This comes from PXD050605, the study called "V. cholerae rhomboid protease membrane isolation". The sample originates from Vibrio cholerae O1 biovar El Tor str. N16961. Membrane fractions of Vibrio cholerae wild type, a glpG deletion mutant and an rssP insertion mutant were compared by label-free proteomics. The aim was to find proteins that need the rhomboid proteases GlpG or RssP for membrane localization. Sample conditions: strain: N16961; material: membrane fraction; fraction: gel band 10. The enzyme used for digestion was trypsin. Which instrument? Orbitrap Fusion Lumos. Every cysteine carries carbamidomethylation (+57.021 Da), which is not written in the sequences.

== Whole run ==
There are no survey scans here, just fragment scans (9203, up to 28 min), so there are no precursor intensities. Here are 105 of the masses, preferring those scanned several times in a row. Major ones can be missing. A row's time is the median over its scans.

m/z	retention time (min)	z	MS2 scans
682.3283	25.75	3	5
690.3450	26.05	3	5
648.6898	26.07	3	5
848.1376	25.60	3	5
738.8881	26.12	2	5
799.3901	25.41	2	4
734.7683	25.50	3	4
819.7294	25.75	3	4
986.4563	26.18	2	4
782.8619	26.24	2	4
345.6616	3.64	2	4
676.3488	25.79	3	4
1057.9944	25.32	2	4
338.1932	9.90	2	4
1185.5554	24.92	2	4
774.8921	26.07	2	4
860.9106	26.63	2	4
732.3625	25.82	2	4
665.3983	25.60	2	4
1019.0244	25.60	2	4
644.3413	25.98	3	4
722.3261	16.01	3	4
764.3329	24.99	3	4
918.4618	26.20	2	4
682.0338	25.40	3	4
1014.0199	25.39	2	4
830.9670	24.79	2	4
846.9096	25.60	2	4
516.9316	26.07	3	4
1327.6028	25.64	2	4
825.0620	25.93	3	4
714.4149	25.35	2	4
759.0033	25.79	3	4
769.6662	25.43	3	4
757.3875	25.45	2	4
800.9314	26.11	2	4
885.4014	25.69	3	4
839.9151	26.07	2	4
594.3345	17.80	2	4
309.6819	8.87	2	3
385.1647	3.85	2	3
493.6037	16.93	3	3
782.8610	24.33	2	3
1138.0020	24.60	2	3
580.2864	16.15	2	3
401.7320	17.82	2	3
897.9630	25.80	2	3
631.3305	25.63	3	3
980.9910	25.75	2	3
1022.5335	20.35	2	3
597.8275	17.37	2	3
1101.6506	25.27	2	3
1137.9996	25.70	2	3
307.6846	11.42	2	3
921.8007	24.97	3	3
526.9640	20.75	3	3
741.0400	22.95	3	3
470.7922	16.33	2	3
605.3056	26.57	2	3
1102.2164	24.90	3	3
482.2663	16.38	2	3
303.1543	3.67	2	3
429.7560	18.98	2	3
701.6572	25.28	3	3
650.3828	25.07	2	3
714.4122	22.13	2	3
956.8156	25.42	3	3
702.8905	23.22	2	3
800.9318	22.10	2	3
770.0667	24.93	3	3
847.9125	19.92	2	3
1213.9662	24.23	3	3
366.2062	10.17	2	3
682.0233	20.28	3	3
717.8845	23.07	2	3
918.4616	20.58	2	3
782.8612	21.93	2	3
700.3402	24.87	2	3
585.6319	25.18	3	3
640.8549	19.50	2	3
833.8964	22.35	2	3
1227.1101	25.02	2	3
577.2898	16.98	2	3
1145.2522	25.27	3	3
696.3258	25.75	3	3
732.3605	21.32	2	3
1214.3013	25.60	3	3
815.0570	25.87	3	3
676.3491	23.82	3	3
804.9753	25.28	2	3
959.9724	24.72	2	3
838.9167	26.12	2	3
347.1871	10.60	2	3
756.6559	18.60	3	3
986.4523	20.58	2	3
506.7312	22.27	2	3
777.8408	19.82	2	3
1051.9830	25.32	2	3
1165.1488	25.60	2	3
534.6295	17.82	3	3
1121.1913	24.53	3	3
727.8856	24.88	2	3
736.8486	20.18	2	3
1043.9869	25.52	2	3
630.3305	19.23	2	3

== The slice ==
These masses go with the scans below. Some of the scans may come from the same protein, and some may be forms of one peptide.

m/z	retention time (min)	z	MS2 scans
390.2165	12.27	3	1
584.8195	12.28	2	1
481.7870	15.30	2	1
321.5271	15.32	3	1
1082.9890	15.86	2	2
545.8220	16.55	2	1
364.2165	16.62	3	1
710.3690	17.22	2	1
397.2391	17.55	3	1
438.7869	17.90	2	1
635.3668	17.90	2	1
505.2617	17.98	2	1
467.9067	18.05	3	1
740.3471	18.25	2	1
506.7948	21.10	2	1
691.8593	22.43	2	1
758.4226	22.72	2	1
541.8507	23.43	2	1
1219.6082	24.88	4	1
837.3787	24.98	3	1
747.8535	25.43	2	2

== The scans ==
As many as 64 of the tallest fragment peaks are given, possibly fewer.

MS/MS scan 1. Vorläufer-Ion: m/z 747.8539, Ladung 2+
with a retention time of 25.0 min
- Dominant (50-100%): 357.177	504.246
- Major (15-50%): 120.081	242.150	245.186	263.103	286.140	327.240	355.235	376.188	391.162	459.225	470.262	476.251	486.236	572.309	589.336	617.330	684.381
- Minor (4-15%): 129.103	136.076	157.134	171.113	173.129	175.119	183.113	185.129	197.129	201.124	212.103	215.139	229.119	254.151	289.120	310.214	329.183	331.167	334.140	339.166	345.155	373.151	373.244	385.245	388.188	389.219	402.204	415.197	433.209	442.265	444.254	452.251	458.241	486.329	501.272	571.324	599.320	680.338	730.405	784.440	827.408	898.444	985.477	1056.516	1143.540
Fragment ions: 175.119 -> y(1), 680.338 -> y(6), 827.408 -> y(7), 898.444 -> y(8), 985.477 -> y(9), 1056.516 -> y(10), 1143.540 -> y(11), 120.081 -> imm(F), 136.076 -> imm(Y)
Peptide call: FGFSASAFGGVEYR
Confidence: 90%

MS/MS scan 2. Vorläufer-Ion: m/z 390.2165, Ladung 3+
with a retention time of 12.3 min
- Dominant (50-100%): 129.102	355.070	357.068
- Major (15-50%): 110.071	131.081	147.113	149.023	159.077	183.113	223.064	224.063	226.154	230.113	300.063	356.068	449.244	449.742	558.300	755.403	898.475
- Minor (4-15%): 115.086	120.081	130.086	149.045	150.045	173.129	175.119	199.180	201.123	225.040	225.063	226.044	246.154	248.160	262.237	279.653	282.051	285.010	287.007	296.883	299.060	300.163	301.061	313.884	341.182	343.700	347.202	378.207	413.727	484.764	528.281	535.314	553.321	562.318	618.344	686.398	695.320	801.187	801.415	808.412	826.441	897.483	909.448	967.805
Fragment ions: 147.113 -> y(1), 248.160 -> y(2), 618.344 -> y(5), 755.403 -> y(6), 378.207 -> y(6)++, 826.441 -> y(7), 413.727 -> y(7)++, 897.483 -> y(8), 449.244 -> y(8)++, 484.764 -> y(9)++, 528.281 -> y(10)++, 201.123 -> b(2), 129.102 -> y(1)-H2O, 130.086 -> y(1)-NH3, 183.113 -> b(2)-H2O, 173.129 -> a(2), 230.113 -> internal SAA, 110.071 -> imm(H)
Peptide call: ISAAAHQELTK
Confidence: 99%

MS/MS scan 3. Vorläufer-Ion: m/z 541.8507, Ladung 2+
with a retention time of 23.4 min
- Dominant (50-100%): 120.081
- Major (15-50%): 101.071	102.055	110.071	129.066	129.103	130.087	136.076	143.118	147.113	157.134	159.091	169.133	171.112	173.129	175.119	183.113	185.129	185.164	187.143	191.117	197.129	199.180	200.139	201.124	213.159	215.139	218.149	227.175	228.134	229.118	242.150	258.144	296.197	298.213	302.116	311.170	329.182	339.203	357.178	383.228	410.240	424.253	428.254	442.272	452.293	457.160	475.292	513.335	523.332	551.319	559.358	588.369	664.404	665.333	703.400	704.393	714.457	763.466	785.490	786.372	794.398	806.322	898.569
Fragment ions: 175.119 -> y(1), 714.457 -> y(6), 785.490 -> y(7), 898.569 -> y(8), 185.129 -> b(2), 298.213 -> b(3), 157.134 -> a(2), 102.055 -> imm(E)
Peptide call: LALAEIIALR
Confidence: 90%

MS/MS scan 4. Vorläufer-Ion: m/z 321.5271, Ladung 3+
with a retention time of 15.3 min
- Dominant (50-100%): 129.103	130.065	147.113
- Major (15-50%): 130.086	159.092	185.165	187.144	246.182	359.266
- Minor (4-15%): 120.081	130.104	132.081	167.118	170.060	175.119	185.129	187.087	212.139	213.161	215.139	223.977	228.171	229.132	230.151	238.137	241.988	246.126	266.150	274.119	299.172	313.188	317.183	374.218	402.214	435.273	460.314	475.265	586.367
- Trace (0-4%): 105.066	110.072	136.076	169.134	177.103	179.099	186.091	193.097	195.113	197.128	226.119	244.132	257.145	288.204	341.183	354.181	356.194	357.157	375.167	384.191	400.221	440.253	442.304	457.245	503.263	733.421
Fragment ions: 147.113 -> y(1), 246.182 -> y(2), 359.266 -> y(3), 460.314 -> y(4), 733.421 -> y(6), 230.151 -> b(2), 317.183 -> b(3), 503.263 -> b(4), 129.103 -> y(1)-H2O, 130.086 -> y(1)-NH3, 228.171 -> y(2)-H2O, 442.304 -> y(4)-H2O, 212.139 -> b(2)-H2O, 299.172 -> b(3)-H2O, 400.221 -> b(7)-NH3++, 475.265 -> a(4), 357.157 -> internal SWT-H2O, 375.167 -> internal SWT, 402.214 -> internal KSW
Peptide call: TKSWTLVK
Confidence: 99%

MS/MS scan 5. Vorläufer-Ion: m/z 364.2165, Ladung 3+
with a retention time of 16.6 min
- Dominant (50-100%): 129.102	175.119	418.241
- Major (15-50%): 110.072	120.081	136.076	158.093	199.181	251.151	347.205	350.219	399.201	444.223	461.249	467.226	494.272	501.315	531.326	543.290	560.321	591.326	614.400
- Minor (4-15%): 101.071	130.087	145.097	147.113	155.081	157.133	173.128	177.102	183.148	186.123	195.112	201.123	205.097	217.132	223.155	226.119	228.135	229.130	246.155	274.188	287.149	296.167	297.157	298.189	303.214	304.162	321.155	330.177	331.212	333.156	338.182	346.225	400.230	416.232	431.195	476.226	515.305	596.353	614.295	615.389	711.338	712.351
Fragment ions: 175.119 -> y(1), 246.155 -> y(2), 347.205 -> y(3), 418.241 -> y(4), 531.326 -> y(5), 186.123 -> b(2), 461.249 -> b(4), 560.321 -> b(5), 158.093 -> y(1)-NH3, 229.130 -> y(2)-NH3, 330.177 -> y(3)-NH3, 400.230 -> y(4)-H2O, 444.223 -> b(4)-NH3, 543.290 -> b(5)-NH3, 333.156 -> internal GFQ, 101.071 -> imm(Q), 120.081 -> imm(F)
Peptide call: KGFQVLATAR
Confidence: 99%

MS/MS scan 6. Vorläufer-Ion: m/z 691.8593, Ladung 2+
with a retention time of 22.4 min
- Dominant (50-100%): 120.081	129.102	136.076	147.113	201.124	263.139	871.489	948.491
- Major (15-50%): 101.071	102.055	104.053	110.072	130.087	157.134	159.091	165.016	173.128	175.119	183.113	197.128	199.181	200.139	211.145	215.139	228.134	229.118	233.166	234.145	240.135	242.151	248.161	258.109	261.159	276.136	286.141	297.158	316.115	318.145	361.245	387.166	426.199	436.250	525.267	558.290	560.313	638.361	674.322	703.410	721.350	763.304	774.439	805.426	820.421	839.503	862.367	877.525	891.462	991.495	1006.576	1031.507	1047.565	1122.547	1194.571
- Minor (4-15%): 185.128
Fragment ions: 175.119 -> y(1), 560.313 -> y(5), 891.462 -> y(8), 948.491 -> y(9), 1047.565 -> y(10), 674.322 -> y(6)-NH3, 318.145 -> b(3)-H2O, 104.053 -> imm(M), 120.081 -> imm(F)
Peptide call: FSTVGSLMGNLTR
Confidence: 90%

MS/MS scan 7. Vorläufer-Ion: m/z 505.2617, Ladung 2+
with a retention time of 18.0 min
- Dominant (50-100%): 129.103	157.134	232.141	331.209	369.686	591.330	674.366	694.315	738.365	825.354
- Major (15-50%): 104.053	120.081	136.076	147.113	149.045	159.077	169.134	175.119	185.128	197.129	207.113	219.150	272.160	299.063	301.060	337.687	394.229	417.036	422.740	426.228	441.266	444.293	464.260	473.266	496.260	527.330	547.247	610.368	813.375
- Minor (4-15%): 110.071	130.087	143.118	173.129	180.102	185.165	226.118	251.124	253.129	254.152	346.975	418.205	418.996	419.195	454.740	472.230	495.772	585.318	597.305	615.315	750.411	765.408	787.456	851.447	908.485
Fragment ions: 175.119 -> y(1), 232.141 -> y(2), 331.209 -> y(3), 444.293 -> y(4), 591.330 -> y(5), 738.365 -> y(6), 369.686 -> y(6)++, 851.447 -> y(7), 426.228 -> y(7)++, 454.740 -> y(8)++, 159.077 -> b(2), 272.160 -> b(3), 419.195 -> b(4), 527.330 -> y(5)-CH4SO, 674.366 -> y(6)-CH4SO, 337.687 -> y(6)-CH4SO++, 394.229 -> y(7)-CH4SO++, 422.740 -> y(8)-CH4SO++, 254.152 -> b(3)-H2O, 615.315 -> b(6)-CH4SO, 473.266 -> precursor-CH4SO++, 496.260 -> precursor-H2O++, 104.053 -> imm(M)
Peptide call: TGLM(ox)M(ox)LVGR
Confidence: 99%

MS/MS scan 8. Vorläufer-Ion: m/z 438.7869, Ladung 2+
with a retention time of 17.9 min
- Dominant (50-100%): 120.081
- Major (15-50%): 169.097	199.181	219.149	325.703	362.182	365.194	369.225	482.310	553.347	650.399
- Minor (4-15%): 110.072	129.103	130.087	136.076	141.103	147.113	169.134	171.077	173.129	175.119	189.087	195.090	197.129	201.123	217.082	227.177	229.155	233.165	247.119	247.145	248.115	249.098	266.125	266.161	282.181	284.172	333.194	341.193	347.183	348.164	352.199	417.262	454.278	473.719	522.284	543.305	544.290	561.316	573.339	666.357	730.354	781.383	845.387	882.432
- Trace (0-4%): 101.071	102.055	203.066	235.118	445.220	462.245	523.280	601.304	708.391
Fragment ions: 175.119 -> y(1), 369.225 -> y(3), 482.310 -> y(4), 553.347 -> y(5), 650.399 -> y(6), 325.703 -> y(6)++, 227.177 -> b(2), 352.199 -> y(3)-NH3, 199.181 -> a(2), 282.181 -> internal LPA
Peptide call: ILPALPPR
Confidence: 85%
Likely co-fragmented peptide: QHVPVFVTDEM(ox)IGHK/4 at m/z 438.97, with 147.113 -> y(1), 266.125 -> b(2), 284.172 -> y(2), 341.193 -> y(3), 365.194 -> b(3), 454.278 -> y(4), 462.245 -> b(4), 561.316 -> b(5), 730.354 -> y(6), 845.387 -> y(7)

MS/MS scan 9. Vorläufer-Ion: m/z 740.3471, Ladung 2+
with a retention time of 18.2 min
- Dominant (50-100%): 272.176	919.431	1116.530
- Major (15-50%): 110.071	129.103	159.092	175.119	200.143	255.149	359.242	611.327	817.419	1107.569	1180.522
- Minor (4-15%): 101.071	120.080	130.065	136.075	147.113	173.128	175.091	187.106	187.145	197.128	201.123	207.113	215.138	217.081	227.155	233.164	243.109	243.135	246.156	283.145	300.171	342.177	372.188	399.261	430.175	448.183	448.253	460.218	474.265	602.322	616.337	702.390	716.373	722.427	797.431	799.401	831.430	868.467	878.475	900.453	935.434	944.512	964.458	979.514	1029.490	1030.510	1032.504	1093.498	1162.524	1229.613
Fragment ions: 175.119 -> y(1), 246.156 -> y(2), 359.242 -> y(3), 474.265 -> y(4), 602.322 -> y(5), 716.373 -> y(6), 817.419 -> y(7), 964.458 -> y(8), 1093.498 -> y(9), 1180.522 -> y(10), 300.171 -> b(2), 799.401 -> y(7)-H2O, 900.453 -> y(8)-CH4SO, 1116.530 -> y(10)-CH4SO, 1162.524 -> y(10)-H2O, 1229.613 -> y(11)-CH4SO, 272.176 -> a(2), 101.071 -> imm(Q), 159.092 -> imm(W)
Peptide call: WLSEM(ox)TNQDLAR
Confidence: 99%

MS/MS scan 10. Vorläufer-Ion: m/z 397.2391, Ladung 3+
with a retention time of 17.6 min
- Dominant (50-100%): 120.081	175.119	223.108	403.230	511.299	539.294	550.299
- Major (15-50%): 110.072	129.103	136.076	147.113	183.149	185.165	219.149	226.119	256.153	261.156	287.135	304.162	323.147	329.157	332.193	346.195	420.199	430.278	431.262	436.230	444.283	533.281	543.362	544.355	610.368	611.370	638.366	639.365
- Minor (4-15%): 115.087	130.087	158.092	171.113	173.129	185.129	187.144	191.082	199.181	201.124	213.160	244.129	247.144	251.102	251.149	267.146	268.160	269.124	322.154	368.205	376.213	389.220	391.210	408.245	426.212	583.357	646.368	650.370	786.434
Fragment ions: 147.113 -> y(1), 261.156 -> y(2), 332.193 -> y(3), 431.262 -> y(4), 323.147 -> b(3), 436.230 -> b(4), 533.281 -> b(5), 267.146 -> b(5)++, 646.368 -> b(6), 129.103 -> y(1)-H2O, 130.087 -> y(1)-NH3, 244.129 -> y(2)-NH3, 158.092 -> a(2), 110.072 -> imm(H)
Peptide call: ANHIPLLVANK
Confidence: 99%
Likely co-fragmented peptide: DGRPIVFVER/3 at m/z 396.56, with 175.119 -> y(1), 304.162 -> y(2), 329.157 -> b(3), 403.230 -> y(3), 426.212 -> b(4), 539.294 -> b(5), 550.299 -> y(4), 638.366 -> b(6)

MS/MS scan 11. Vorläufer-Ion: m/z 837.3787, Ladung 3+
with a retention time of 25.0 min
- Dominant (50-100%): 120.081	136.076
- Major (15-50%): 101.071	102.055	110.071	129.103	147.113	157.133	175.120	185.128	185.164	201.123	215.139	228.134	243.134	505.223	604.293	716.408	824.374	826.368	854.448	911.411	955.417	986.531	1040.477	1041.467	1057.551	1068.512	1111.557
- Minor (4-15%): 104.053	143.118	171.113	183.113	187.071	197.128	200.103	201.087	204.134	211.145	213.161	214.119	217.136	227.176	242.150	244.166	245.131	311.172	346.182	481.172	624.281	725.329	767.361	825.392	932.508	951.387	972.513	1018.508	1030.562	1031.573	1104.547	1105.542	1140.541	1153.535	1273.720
Fragment ions: 175.120 -> y(1), 346.182 -> y(3), 624.281 -> y(5), 725.329 -> y(6), 826.368 -> y(7), 955.417 -> y(8), 1068.512 -> y(9), 101.071 -> a(1), 102.055 -> imm(E), 136.076 -> imm(Y)
Peptide call: QYDLENSSSYALAIETTYDNGR
Confidence: 90%

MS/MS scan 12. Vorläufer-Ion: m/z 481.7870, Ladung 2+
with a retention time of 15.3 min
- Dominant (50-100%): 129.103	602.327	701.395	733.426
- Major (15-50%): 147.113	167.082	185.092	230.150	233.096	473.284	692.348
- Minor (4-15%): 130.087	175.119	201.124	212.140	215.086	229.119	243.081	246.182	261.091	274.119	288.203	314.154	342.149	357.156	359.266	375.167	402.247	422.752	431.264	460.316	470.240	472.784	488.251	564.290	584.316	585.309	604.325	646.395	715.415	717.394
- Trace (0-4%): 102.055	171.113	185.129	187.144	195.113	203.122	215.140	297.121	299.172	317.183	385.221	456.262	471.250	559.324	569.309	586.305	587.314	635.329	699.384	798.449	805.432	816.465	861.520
Same neutral mass as scan 4, in a different charge state and at about the same time. The peaks in common include that scan's b(2), b(3), y(1), y(2), y(3), y(4) and y(6).
Fragment ions: 147.113 -> y(1), 246.182 -> y(2), 359.266 -> y(3), 460.316 -> y(4), 646.395 -> y(5), 733.426 -> y(6), 861.520 -> y(7), 431.264 -> y(7)++, 230.150 -> b(2), 317.183 -> b(3), 717.394 -> b(6), 816.465 -> b(7), 129.103 -> y(1)-H2O, 130.087 -> y(1)-NH3, 715.415 -> y(6)-H2O, 422.752 -> y(7)-NH3++, 212.140 -> b(2)-H2O, 299.172 -> b(3)-H2O, 586.305 -> b(5)-H2O, 699.384 -> b(6)-H2O, 798.449 -> b(7)-H2O, 472.784 -> precursor-H2O++, 357.156 -> internal SWT-H2O, 375.167 -> internal SWT, 488.251 -> internal SWTL
Peptide call: TKSWTLVK
Confidence: 99%
Likely co-fragmented peptide: EMVEANLR/2 at m/z 481.24, with 175.119 -> y(1), 261.091 -> b(2), 288.203 -> y(2), 402.247 -> y(3), 473.284 -> y(4), 602.327 -> y(5), 701.395 -> y(6)

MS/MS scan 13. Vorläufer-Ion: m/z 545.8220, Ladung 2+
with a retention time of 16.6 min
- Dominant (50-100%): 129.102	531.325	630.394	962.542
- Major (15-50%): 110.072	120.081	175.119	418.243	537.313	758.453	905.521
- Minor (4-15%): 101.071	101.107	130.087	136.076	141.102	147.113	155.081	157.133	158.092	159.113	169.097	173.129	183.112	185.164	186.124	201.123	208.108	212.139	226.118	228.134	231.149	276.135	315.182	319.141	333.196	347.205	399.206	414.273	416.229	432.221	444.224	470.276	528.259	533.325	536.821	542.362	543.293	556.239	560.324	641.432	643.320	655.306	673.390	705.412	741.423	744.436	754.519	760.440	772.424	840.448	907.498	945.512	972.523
Same neutral mass as scan 5, in a different charge state and at about the same time. Shared peaks include scan 5's b(2), b(5), y(1), y(3), y(4) and y(5).
Fragment ions: 175.119 -> y(1), 347.205 -> y(3), 418.243 -> y(4), 531.325 -> y(5), 630.394 -> y(6), 758.453 -> y(7), 905.521 -> y(8), 962.542 -> y(9), 186.124 -> b(2), 333.196 -> b(3), 560.324 -> b(5), 744.436 -> b(7), 158.092 -> y(1)-NH3, 741.423 -> y(7)-NH3, 945.512 -> y(9)-NH3, 169.097 -> b(2)-NH3, 315.182 -> b(3)-H2O, 444.224 -> b(4)-NH3, 543.293 -> b(5)-NH3, 101.107 -> a(1), 536.821 -> precursor-H2O++, 537.313 -> precursor-NH3++, 228.134 -> internal QV, 276.135 -> internal FQ, 432.221 -> internal GFQV, 101.071 -> imm(Q), 120.081 -> imm(F)
Peptide call: KGFQVLATAR
Confidence: 99%

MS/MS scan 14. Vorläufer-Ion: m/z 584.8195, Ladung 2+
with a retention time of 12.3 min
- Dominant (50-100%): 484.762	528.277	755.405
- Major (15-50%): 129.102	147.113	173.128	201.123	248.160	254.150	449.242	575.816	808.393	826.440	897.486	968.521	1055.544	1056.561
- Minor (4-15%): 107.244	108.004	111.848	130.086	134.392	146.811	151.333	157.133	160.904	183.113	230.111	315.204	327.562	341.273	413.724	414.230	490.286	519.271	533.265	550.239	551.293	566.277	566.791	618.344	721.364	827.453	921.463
Same neutral mass as scan 2, at another charge and at about the same time. Shared peaks include that scan's y(2), y(5), y(6), y(7), y(7)++, y(8)++, y(9)++ and y(10)++.
Fragment ions: 147.113 -> y(1), 248.160 -> y(2), 490.286 -> y(4), 618.344 -> y(5), 755.405 -> y(6), 826.440 -> y(7), 413.724 -> y(7)++, 449.242 -> y(8)++, 968.521 -> y(9), 484.762 -> y(9)++, 1055.544 -> y(10), 528.277 -> y(10)++, 201.123 -> b(2), 414.230 -> b(5), 551.293 -> b(6), 808.393 -> b(8), 129.102 -> y(1)-H2O, 130.086 -> y(1)-NH3, 519.271 -> y(10)-H2O++, 183.113 -> b(2)-H2O, 254.150 -> b(3)-H2O, 173.128 -> a(2), 575.816 -> precursor-H2O++, 230.111 -> internal SAA
Peptide call: ISAAAHQELTK
Confidence: 99%

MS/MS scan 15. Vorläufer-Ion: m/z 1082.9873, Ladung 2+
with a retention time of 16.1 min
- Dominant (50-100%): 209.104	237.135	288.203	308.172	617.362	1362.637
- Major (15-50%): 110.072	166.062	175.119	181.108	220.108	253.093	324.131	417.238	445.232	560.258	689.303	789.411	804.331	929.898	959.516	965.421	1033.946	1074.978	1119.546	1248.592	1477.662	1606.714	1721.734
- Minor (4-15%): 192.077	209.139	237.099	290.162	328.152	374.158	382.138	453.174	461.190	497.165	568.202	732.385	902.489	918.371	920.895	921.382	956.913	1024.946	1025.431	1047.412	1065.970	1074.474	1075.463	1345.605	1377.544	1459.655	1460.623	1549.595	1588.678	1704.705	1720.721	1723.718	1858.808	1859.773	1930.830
Fragment ions: 175.119 -> y(1), 288.203 -> y(2), 617.362 -> y(5), 732.385 -> y(6), 789.411 -> y(7), 902.489 -> y(8), 959.516 -> y(9), 1119.546 -> y(10), 1248.592 -> y(11), 1362.637 -> y(12), 237.135 -> b(2), 308.172 -> b(3), 445.232 -> b(4), 560.258 -> b(5), 689.303 -> b(6), 1345.605 -> y(12)-NH3, 1459.655 -> y(13)-NH3, 1588.678 -> y(14)-NH3, 920.895 -> y(16)-NH3++, 1024.946 -> y(18)-NH3++, 290.162 -> b(3)-H2O, 1859.773 -> b(17)-H2O, 209.139 -> a(2), 417.238 -> a(4), 1074.474 -> precursor-NH3++, 181.108 -> internal HA-CO, 209.104 -> internal HA, 253.093 -> internal HD, 324.131 -> internal AHD, 382.138 -> internal HDE, 453.174 -> internal AHDE, 461.190 -> internal HAHD, 110.072 -> imm(H), 1074.978 -> precursor-NH3++ 13C
Peptide call: VHAHDENNECGIGDTVEIR
Confidence: 99%

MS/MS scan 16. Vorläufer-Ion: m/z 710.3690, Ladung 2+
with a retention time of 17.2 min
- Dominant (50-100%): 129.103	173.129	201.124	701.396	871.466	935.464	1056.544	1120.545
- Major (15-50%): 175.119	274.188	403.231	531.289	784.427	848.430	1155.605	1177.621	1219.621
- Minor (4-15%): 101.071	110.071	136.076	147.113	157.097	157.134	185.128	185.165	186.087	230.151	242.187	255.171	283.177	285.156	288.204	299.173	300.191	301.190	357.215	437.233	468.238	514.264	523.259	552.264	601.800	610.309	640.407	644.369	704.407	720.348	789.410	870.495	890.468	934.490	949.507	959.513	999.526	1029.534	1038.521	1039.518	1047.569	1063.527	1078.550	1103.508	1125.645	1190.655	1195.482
Fragment ions: 175.119 -> y(1), 274.188 -> y(2), 403.231 -> y(3), 531.289 -> y(4), 644.369 -> y(5), 701.396 -> y(6), 848.430 -> y(7), 935.464 -> y(8), 468.238 -> y(8)++, 1063.527 -> y(9), 1120.545 -> y(10), 1219.621 -> y(11), 610.309 -> y(11)++, 201.124 -> b(2), 300.191 -> b(3), 357.215 -> b(4), 514.264 -> y(4)-NH3, 784.427 -> y(7)-CH4SO, 871.466 -> y(8)-CH4SO, 999.526 -> y(9)-CH4SO, 523.259 -> y(9)-H2O++, 1056.544 -> y(10)-CH4SO, 1103.508 -> y(10)-NH3, 552.264 -> y(10)-NH3++, 601.800 -> y(11)-NH3++, 173.129 -> a(2), 129.103 -> internal VG-CO, 157.097 -> internal VG, 186.087 -> internal GQ, 285.156 -> internal VGQ, 299.173 -> internal GIQ, 101.071 -> imm(Q)
Peptide call: SLVGQSM(ox)GIQEVR
Confidence: 99%

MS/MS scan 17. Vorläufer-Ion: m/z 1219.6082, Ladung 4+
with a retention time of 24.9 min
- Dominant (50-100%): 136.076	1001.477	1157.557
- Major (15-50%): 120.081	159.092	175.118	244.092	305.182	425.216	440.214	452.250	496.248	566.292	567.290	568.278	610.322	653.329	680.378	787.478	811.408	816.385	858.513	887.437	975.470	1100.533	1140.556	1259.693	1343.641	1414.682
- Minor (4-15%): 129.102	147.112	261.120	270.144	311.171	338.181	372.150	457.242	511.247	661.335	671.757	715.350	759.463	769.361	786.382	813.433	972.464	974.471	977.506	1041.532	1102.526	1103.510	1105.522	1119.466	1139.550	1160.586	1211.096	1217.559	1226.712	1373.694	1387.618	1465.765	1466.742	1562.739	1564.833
Fragment ions: nothing assigned
Peptide call: not identified

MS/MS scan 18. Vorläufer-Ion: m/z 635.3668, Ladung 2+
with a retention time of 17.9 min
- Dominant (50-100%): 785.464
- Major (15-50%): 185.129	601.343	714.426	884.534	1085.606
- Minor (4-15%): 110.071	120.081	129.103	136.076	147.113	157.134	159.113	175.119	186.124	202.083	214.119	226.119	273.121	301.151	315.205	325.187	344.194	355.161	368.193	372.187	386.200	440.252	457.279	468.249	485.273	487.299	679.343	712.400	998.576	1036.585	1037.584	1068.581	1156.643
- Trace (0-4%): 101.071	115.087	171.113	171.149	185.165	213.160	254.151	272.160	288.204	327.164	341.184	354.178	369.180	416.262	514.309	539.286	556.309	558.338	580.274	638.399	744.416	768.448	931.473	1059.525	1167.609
Fragment ions: 175.119 -> y(1), 288.204 -> y(2), 416.262 -> y(3), 487.299 -> y(4), 601.343 -> y(5), 714.426 -> y(6), 785.464 -> y(7), 884.534 -> y(8), 998.576 -> y(9), 1085.606 -> y(10), 1156.643 -> y(11), 185.129 -> b(2), 272.160 -> b(3), 386.200 -> b(4), 485.273 -> b(5), 556.309 -> b(6), 1068.581 -> y(10)-NH3, 254.151 -> b(3)-H2O, 368.193 -> b(4)-H2O, 369.180 -> b(4)-NH3, 468.249 -> b(5)-NH3, 539.286 -> b(6)-NH3, 157.134 -> a(2), 457.279 -> a(5), 171.113 -> internal VA, 186.124 -> internal NV-CO, 202.083 -> internal SN, 214.119 -> internal NV, 273.121 -> internal ASN, 301.151 -> internal SNV, 372.187 -> internal ASNV, 101.071 -> imm(Q)
Peptide call: IASNVALNAQLR
Confidence: 99%

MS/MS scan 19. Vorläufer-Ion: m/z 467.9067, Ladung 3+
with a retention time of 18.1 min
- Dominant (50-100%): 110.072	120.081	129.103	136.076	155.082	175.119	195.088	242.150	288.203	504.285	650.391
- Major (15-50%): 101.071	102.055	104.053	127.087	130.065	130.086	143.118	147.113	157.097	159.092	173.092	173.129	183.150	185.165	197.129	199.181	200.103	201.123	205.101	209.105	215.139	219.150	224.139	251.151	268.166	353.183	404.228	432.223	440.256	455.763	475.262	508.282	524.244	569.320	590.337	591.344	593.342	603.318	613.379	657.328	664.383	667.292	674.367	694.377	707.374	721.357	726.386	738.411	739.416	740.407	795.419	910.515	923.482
Fragment ions: 175.119 -> y(1), 593.342 -> y(5), 664.383 -> y(6), 795.419 -> y(7), 923.482 -> y(8), 200.103 -> b(2), 657.328 -> y(12)-NH3++, 101.071 -> imm(Q), 104.053 -> imm(M), 110.072 -> imm(H), 120.081 -> imm(F)
Peptide call: AQAAHQMASLAFR
Confidence: 99%

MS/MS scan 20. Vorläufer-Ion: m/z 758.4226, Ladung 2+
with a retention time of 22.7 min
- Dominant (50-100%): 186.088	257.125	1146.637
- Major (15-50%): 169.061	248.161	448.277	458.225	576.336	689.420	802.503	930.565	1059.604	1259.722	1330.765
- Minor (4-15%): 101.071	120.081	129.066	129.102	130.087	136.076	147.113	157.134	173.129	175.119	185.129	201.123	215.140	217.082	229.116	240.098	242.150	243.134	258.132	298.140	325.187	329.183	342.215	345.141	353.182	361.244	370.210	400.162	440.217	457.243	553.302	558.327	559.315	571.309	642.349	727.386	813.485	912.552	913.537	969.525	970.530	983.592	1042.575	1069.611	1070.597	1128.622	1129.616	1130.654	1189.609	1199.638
Fragment ions: 147.113 -> y(1), 248.161 -> y(2), 361.244 -> y(3), 448.277 -> y(4), 576.336 -> y(5), 689.420 -> y(6), 802.503 -> y(7), 930.565 -> y(8), 1059.604 -> y(9), 1146.637 -> y(10), 1259.722 -> y(11), 1330.765 -> y(12), 186.088 -> b(2), 257.125 -> b(3), 370.210 -> b(4), 457.243 -> b(5), 129.102 -> y(1)-H2O, 130.087 -> y(1)-NH3, 558.327 -> y(5)-H2O, 559.315 -> y(5)-NH3, 912.552 -> y(8)-H2O, 913.537 -> y(8)-NH3, 1042.575 -> y(9)-NH3, 1128.622 -> y(10)-H2O, 1129.616 -> y(10)-NH3, 169.061 -> b(2)-NH3, 240.098 -> b(3)-NH3, 353.182 -> b(4)-NH3, 440.217 -> b(5)-NH3, 342.215 -> a(4), 157.134 -> internal AL-CO, 173.129 -> internal LS-CO, 185.129 -> internal AL, 201.123 -> internal LS, 215.140 -> internal LT, 217.082 -> internal SE, 242.150 -> internal QL, 329.183 -> internal IQS, 345.141 -> internal SEQ, 458.225 -> internal LSEQ, 101.071 -> imm(Q)
Peptide call: GQALSEQLIQSLTK
Confidence: 99%

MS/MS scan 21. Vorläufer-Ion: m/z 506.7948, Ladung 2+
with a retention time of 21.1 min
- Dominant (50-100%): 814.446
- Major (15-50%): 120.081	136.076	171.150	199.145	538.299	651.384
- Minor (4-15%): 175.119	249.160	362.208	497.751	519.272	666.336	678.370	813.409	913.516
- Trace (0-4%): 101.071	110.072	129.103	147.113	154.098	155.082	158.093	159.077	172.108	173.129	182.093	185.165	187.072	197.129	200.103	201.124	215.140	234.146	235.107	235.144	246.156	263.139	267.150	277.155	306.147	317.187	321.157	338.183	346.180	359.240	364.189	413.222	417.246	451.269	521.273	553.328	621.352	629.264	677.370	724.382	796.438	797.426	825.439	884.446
Fragment ions: 175.119 -> y(1), 338.183 -> y(2), 451.269 -> y(3), 538.299 -> y(4), 651.384 -> y(5), 814.446 -> y(6), 913.516 -> y(7), 199.145 -> b(2), 362.208 -> b(3), 158.093 -> y(1)-NH3, 321.157 -> y(2)-NH3, 521.273 -> y(4)-NH3, 317.187 -> y(5)-H2O++, 796.438 -> y(6)-H2O, 797.426 -> y(6)-NH3, 171.150 -> a(2), 173.129 -> internal IS-CO, 201.124 -> internal IS, 235.144 -> internal VY-CO, 249.160 -> internal YI-CO, 263.139 -> internal VY, 277.155 -> internal YI, 346.180 -> internal YIS-H2O, 364.189 -> internal YIS, 136.076 -> imm(Y)
Peptide call: VVYISLYR
Confidence: 99%

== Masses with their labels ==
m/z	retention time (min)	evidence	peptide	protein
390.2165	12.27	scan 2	ISAAAHQELTK	NADH dehydrogenase (Q9KQV8)
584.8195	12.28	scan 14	ISAAAHQELTK	NADH dehydrogenase (Q9KQV8)
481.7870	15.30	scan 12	TKSWTLVK	rpsQ
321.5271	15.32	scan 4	TKSWTLVK	rpsQ
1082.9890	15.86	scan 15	VHAHDENNECGIGDTVEIR	rpsQ
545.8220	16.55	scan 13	KGFQVLATAR	Sigma-54 dependent transcriptional activator (Q9KQ66)
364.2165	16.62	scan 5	KGFQVLATAR	Sigma-54 dependent transcriptional activator (Q9KQ66)
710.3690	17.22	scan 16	SLVGQSM(ox)GIQEVR	Sigma-54 dependent transcriptional activator (Q9KQ66)
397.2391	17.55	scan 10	ANHIPLLVANK	Sigma-54 dependent transcriptional activator (Q9KQ66)
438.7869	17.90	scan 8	ILPALPPR	NADH dehydrogenase (Q9KQV8)
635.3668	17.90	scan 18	IASNVALNAQLR	Outer membrane protein beta-barrel domain-containing protein (Q9KQI7)
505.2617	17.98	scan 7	TGLM(ox)M(ox)LVGR	NADH dehydrogenase (Q9KQV8)
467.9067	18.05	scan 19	AQAAHQMASLAFR	NADH dehydrogenase (Q9KQV8)
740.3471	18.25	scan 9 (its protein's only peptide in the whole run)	WLSEM(ox)TNQDLAR	Uncharacterized protein (Q9KUM4) (rests on one peptide)
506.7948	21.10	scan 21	VVYISLYR	NADH dehydrogenase (Q9KQV8)
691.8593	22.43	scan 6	FSTVGSLMGNLTR	NADH dehydrogenase (Q9KQV8)
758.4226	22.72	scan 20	GQALSEQLIQSLTK	Sigma-54 dependent transcriptional activator (Q9KQ66)
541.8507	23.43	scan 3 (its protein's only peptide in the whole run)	LALAEIIALR	HNH endonuclease (Q9KMC3) (rests on one peptide)
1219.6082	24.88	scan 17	unknown	-
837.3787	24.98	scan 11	QYDLENSSSYALAIETTYDNGR	Outer membrane protein beta-barrel domain-containing protein (Q9KQI7)
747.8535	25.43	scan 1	FGFSASAFGGVEYR	Outer membrane protein beta-barrel domain-containing protein (Q9KQI7)

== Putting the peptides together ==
- Scans 1, 11 and 18: 3 peptides of Outer membrane protein beta-barrel domain-containing protein (VC_2011, Q9KQI7). These scans cover residues 45-66 and 127-152 of its 196 residues.
- Scans 2, 6, 7, 8, 14, 19 and 21: 6 peptides of NADH dehydrogenase (VC_1890, Q9KQV8). These scans cover residues 220-238, 331-343, 371-383, 395-402 and 414-422 of its 434 residues.
- Scans 4, 12 and 15: 2 peptides of Small ribosomal subunit protein uS17 (rpsQ, Q9KNZ3). These scans cover residues 44-62 and 70-77 of its 84 residues.
- Scans 5, 10, 13, 16 and 20: 4 peptides of Sigma-54 dependent transcriptional activator (VC_2137, Q9KQ66). These scans cover residues 58-82, 120-129 and 136-148 of its 488 residues.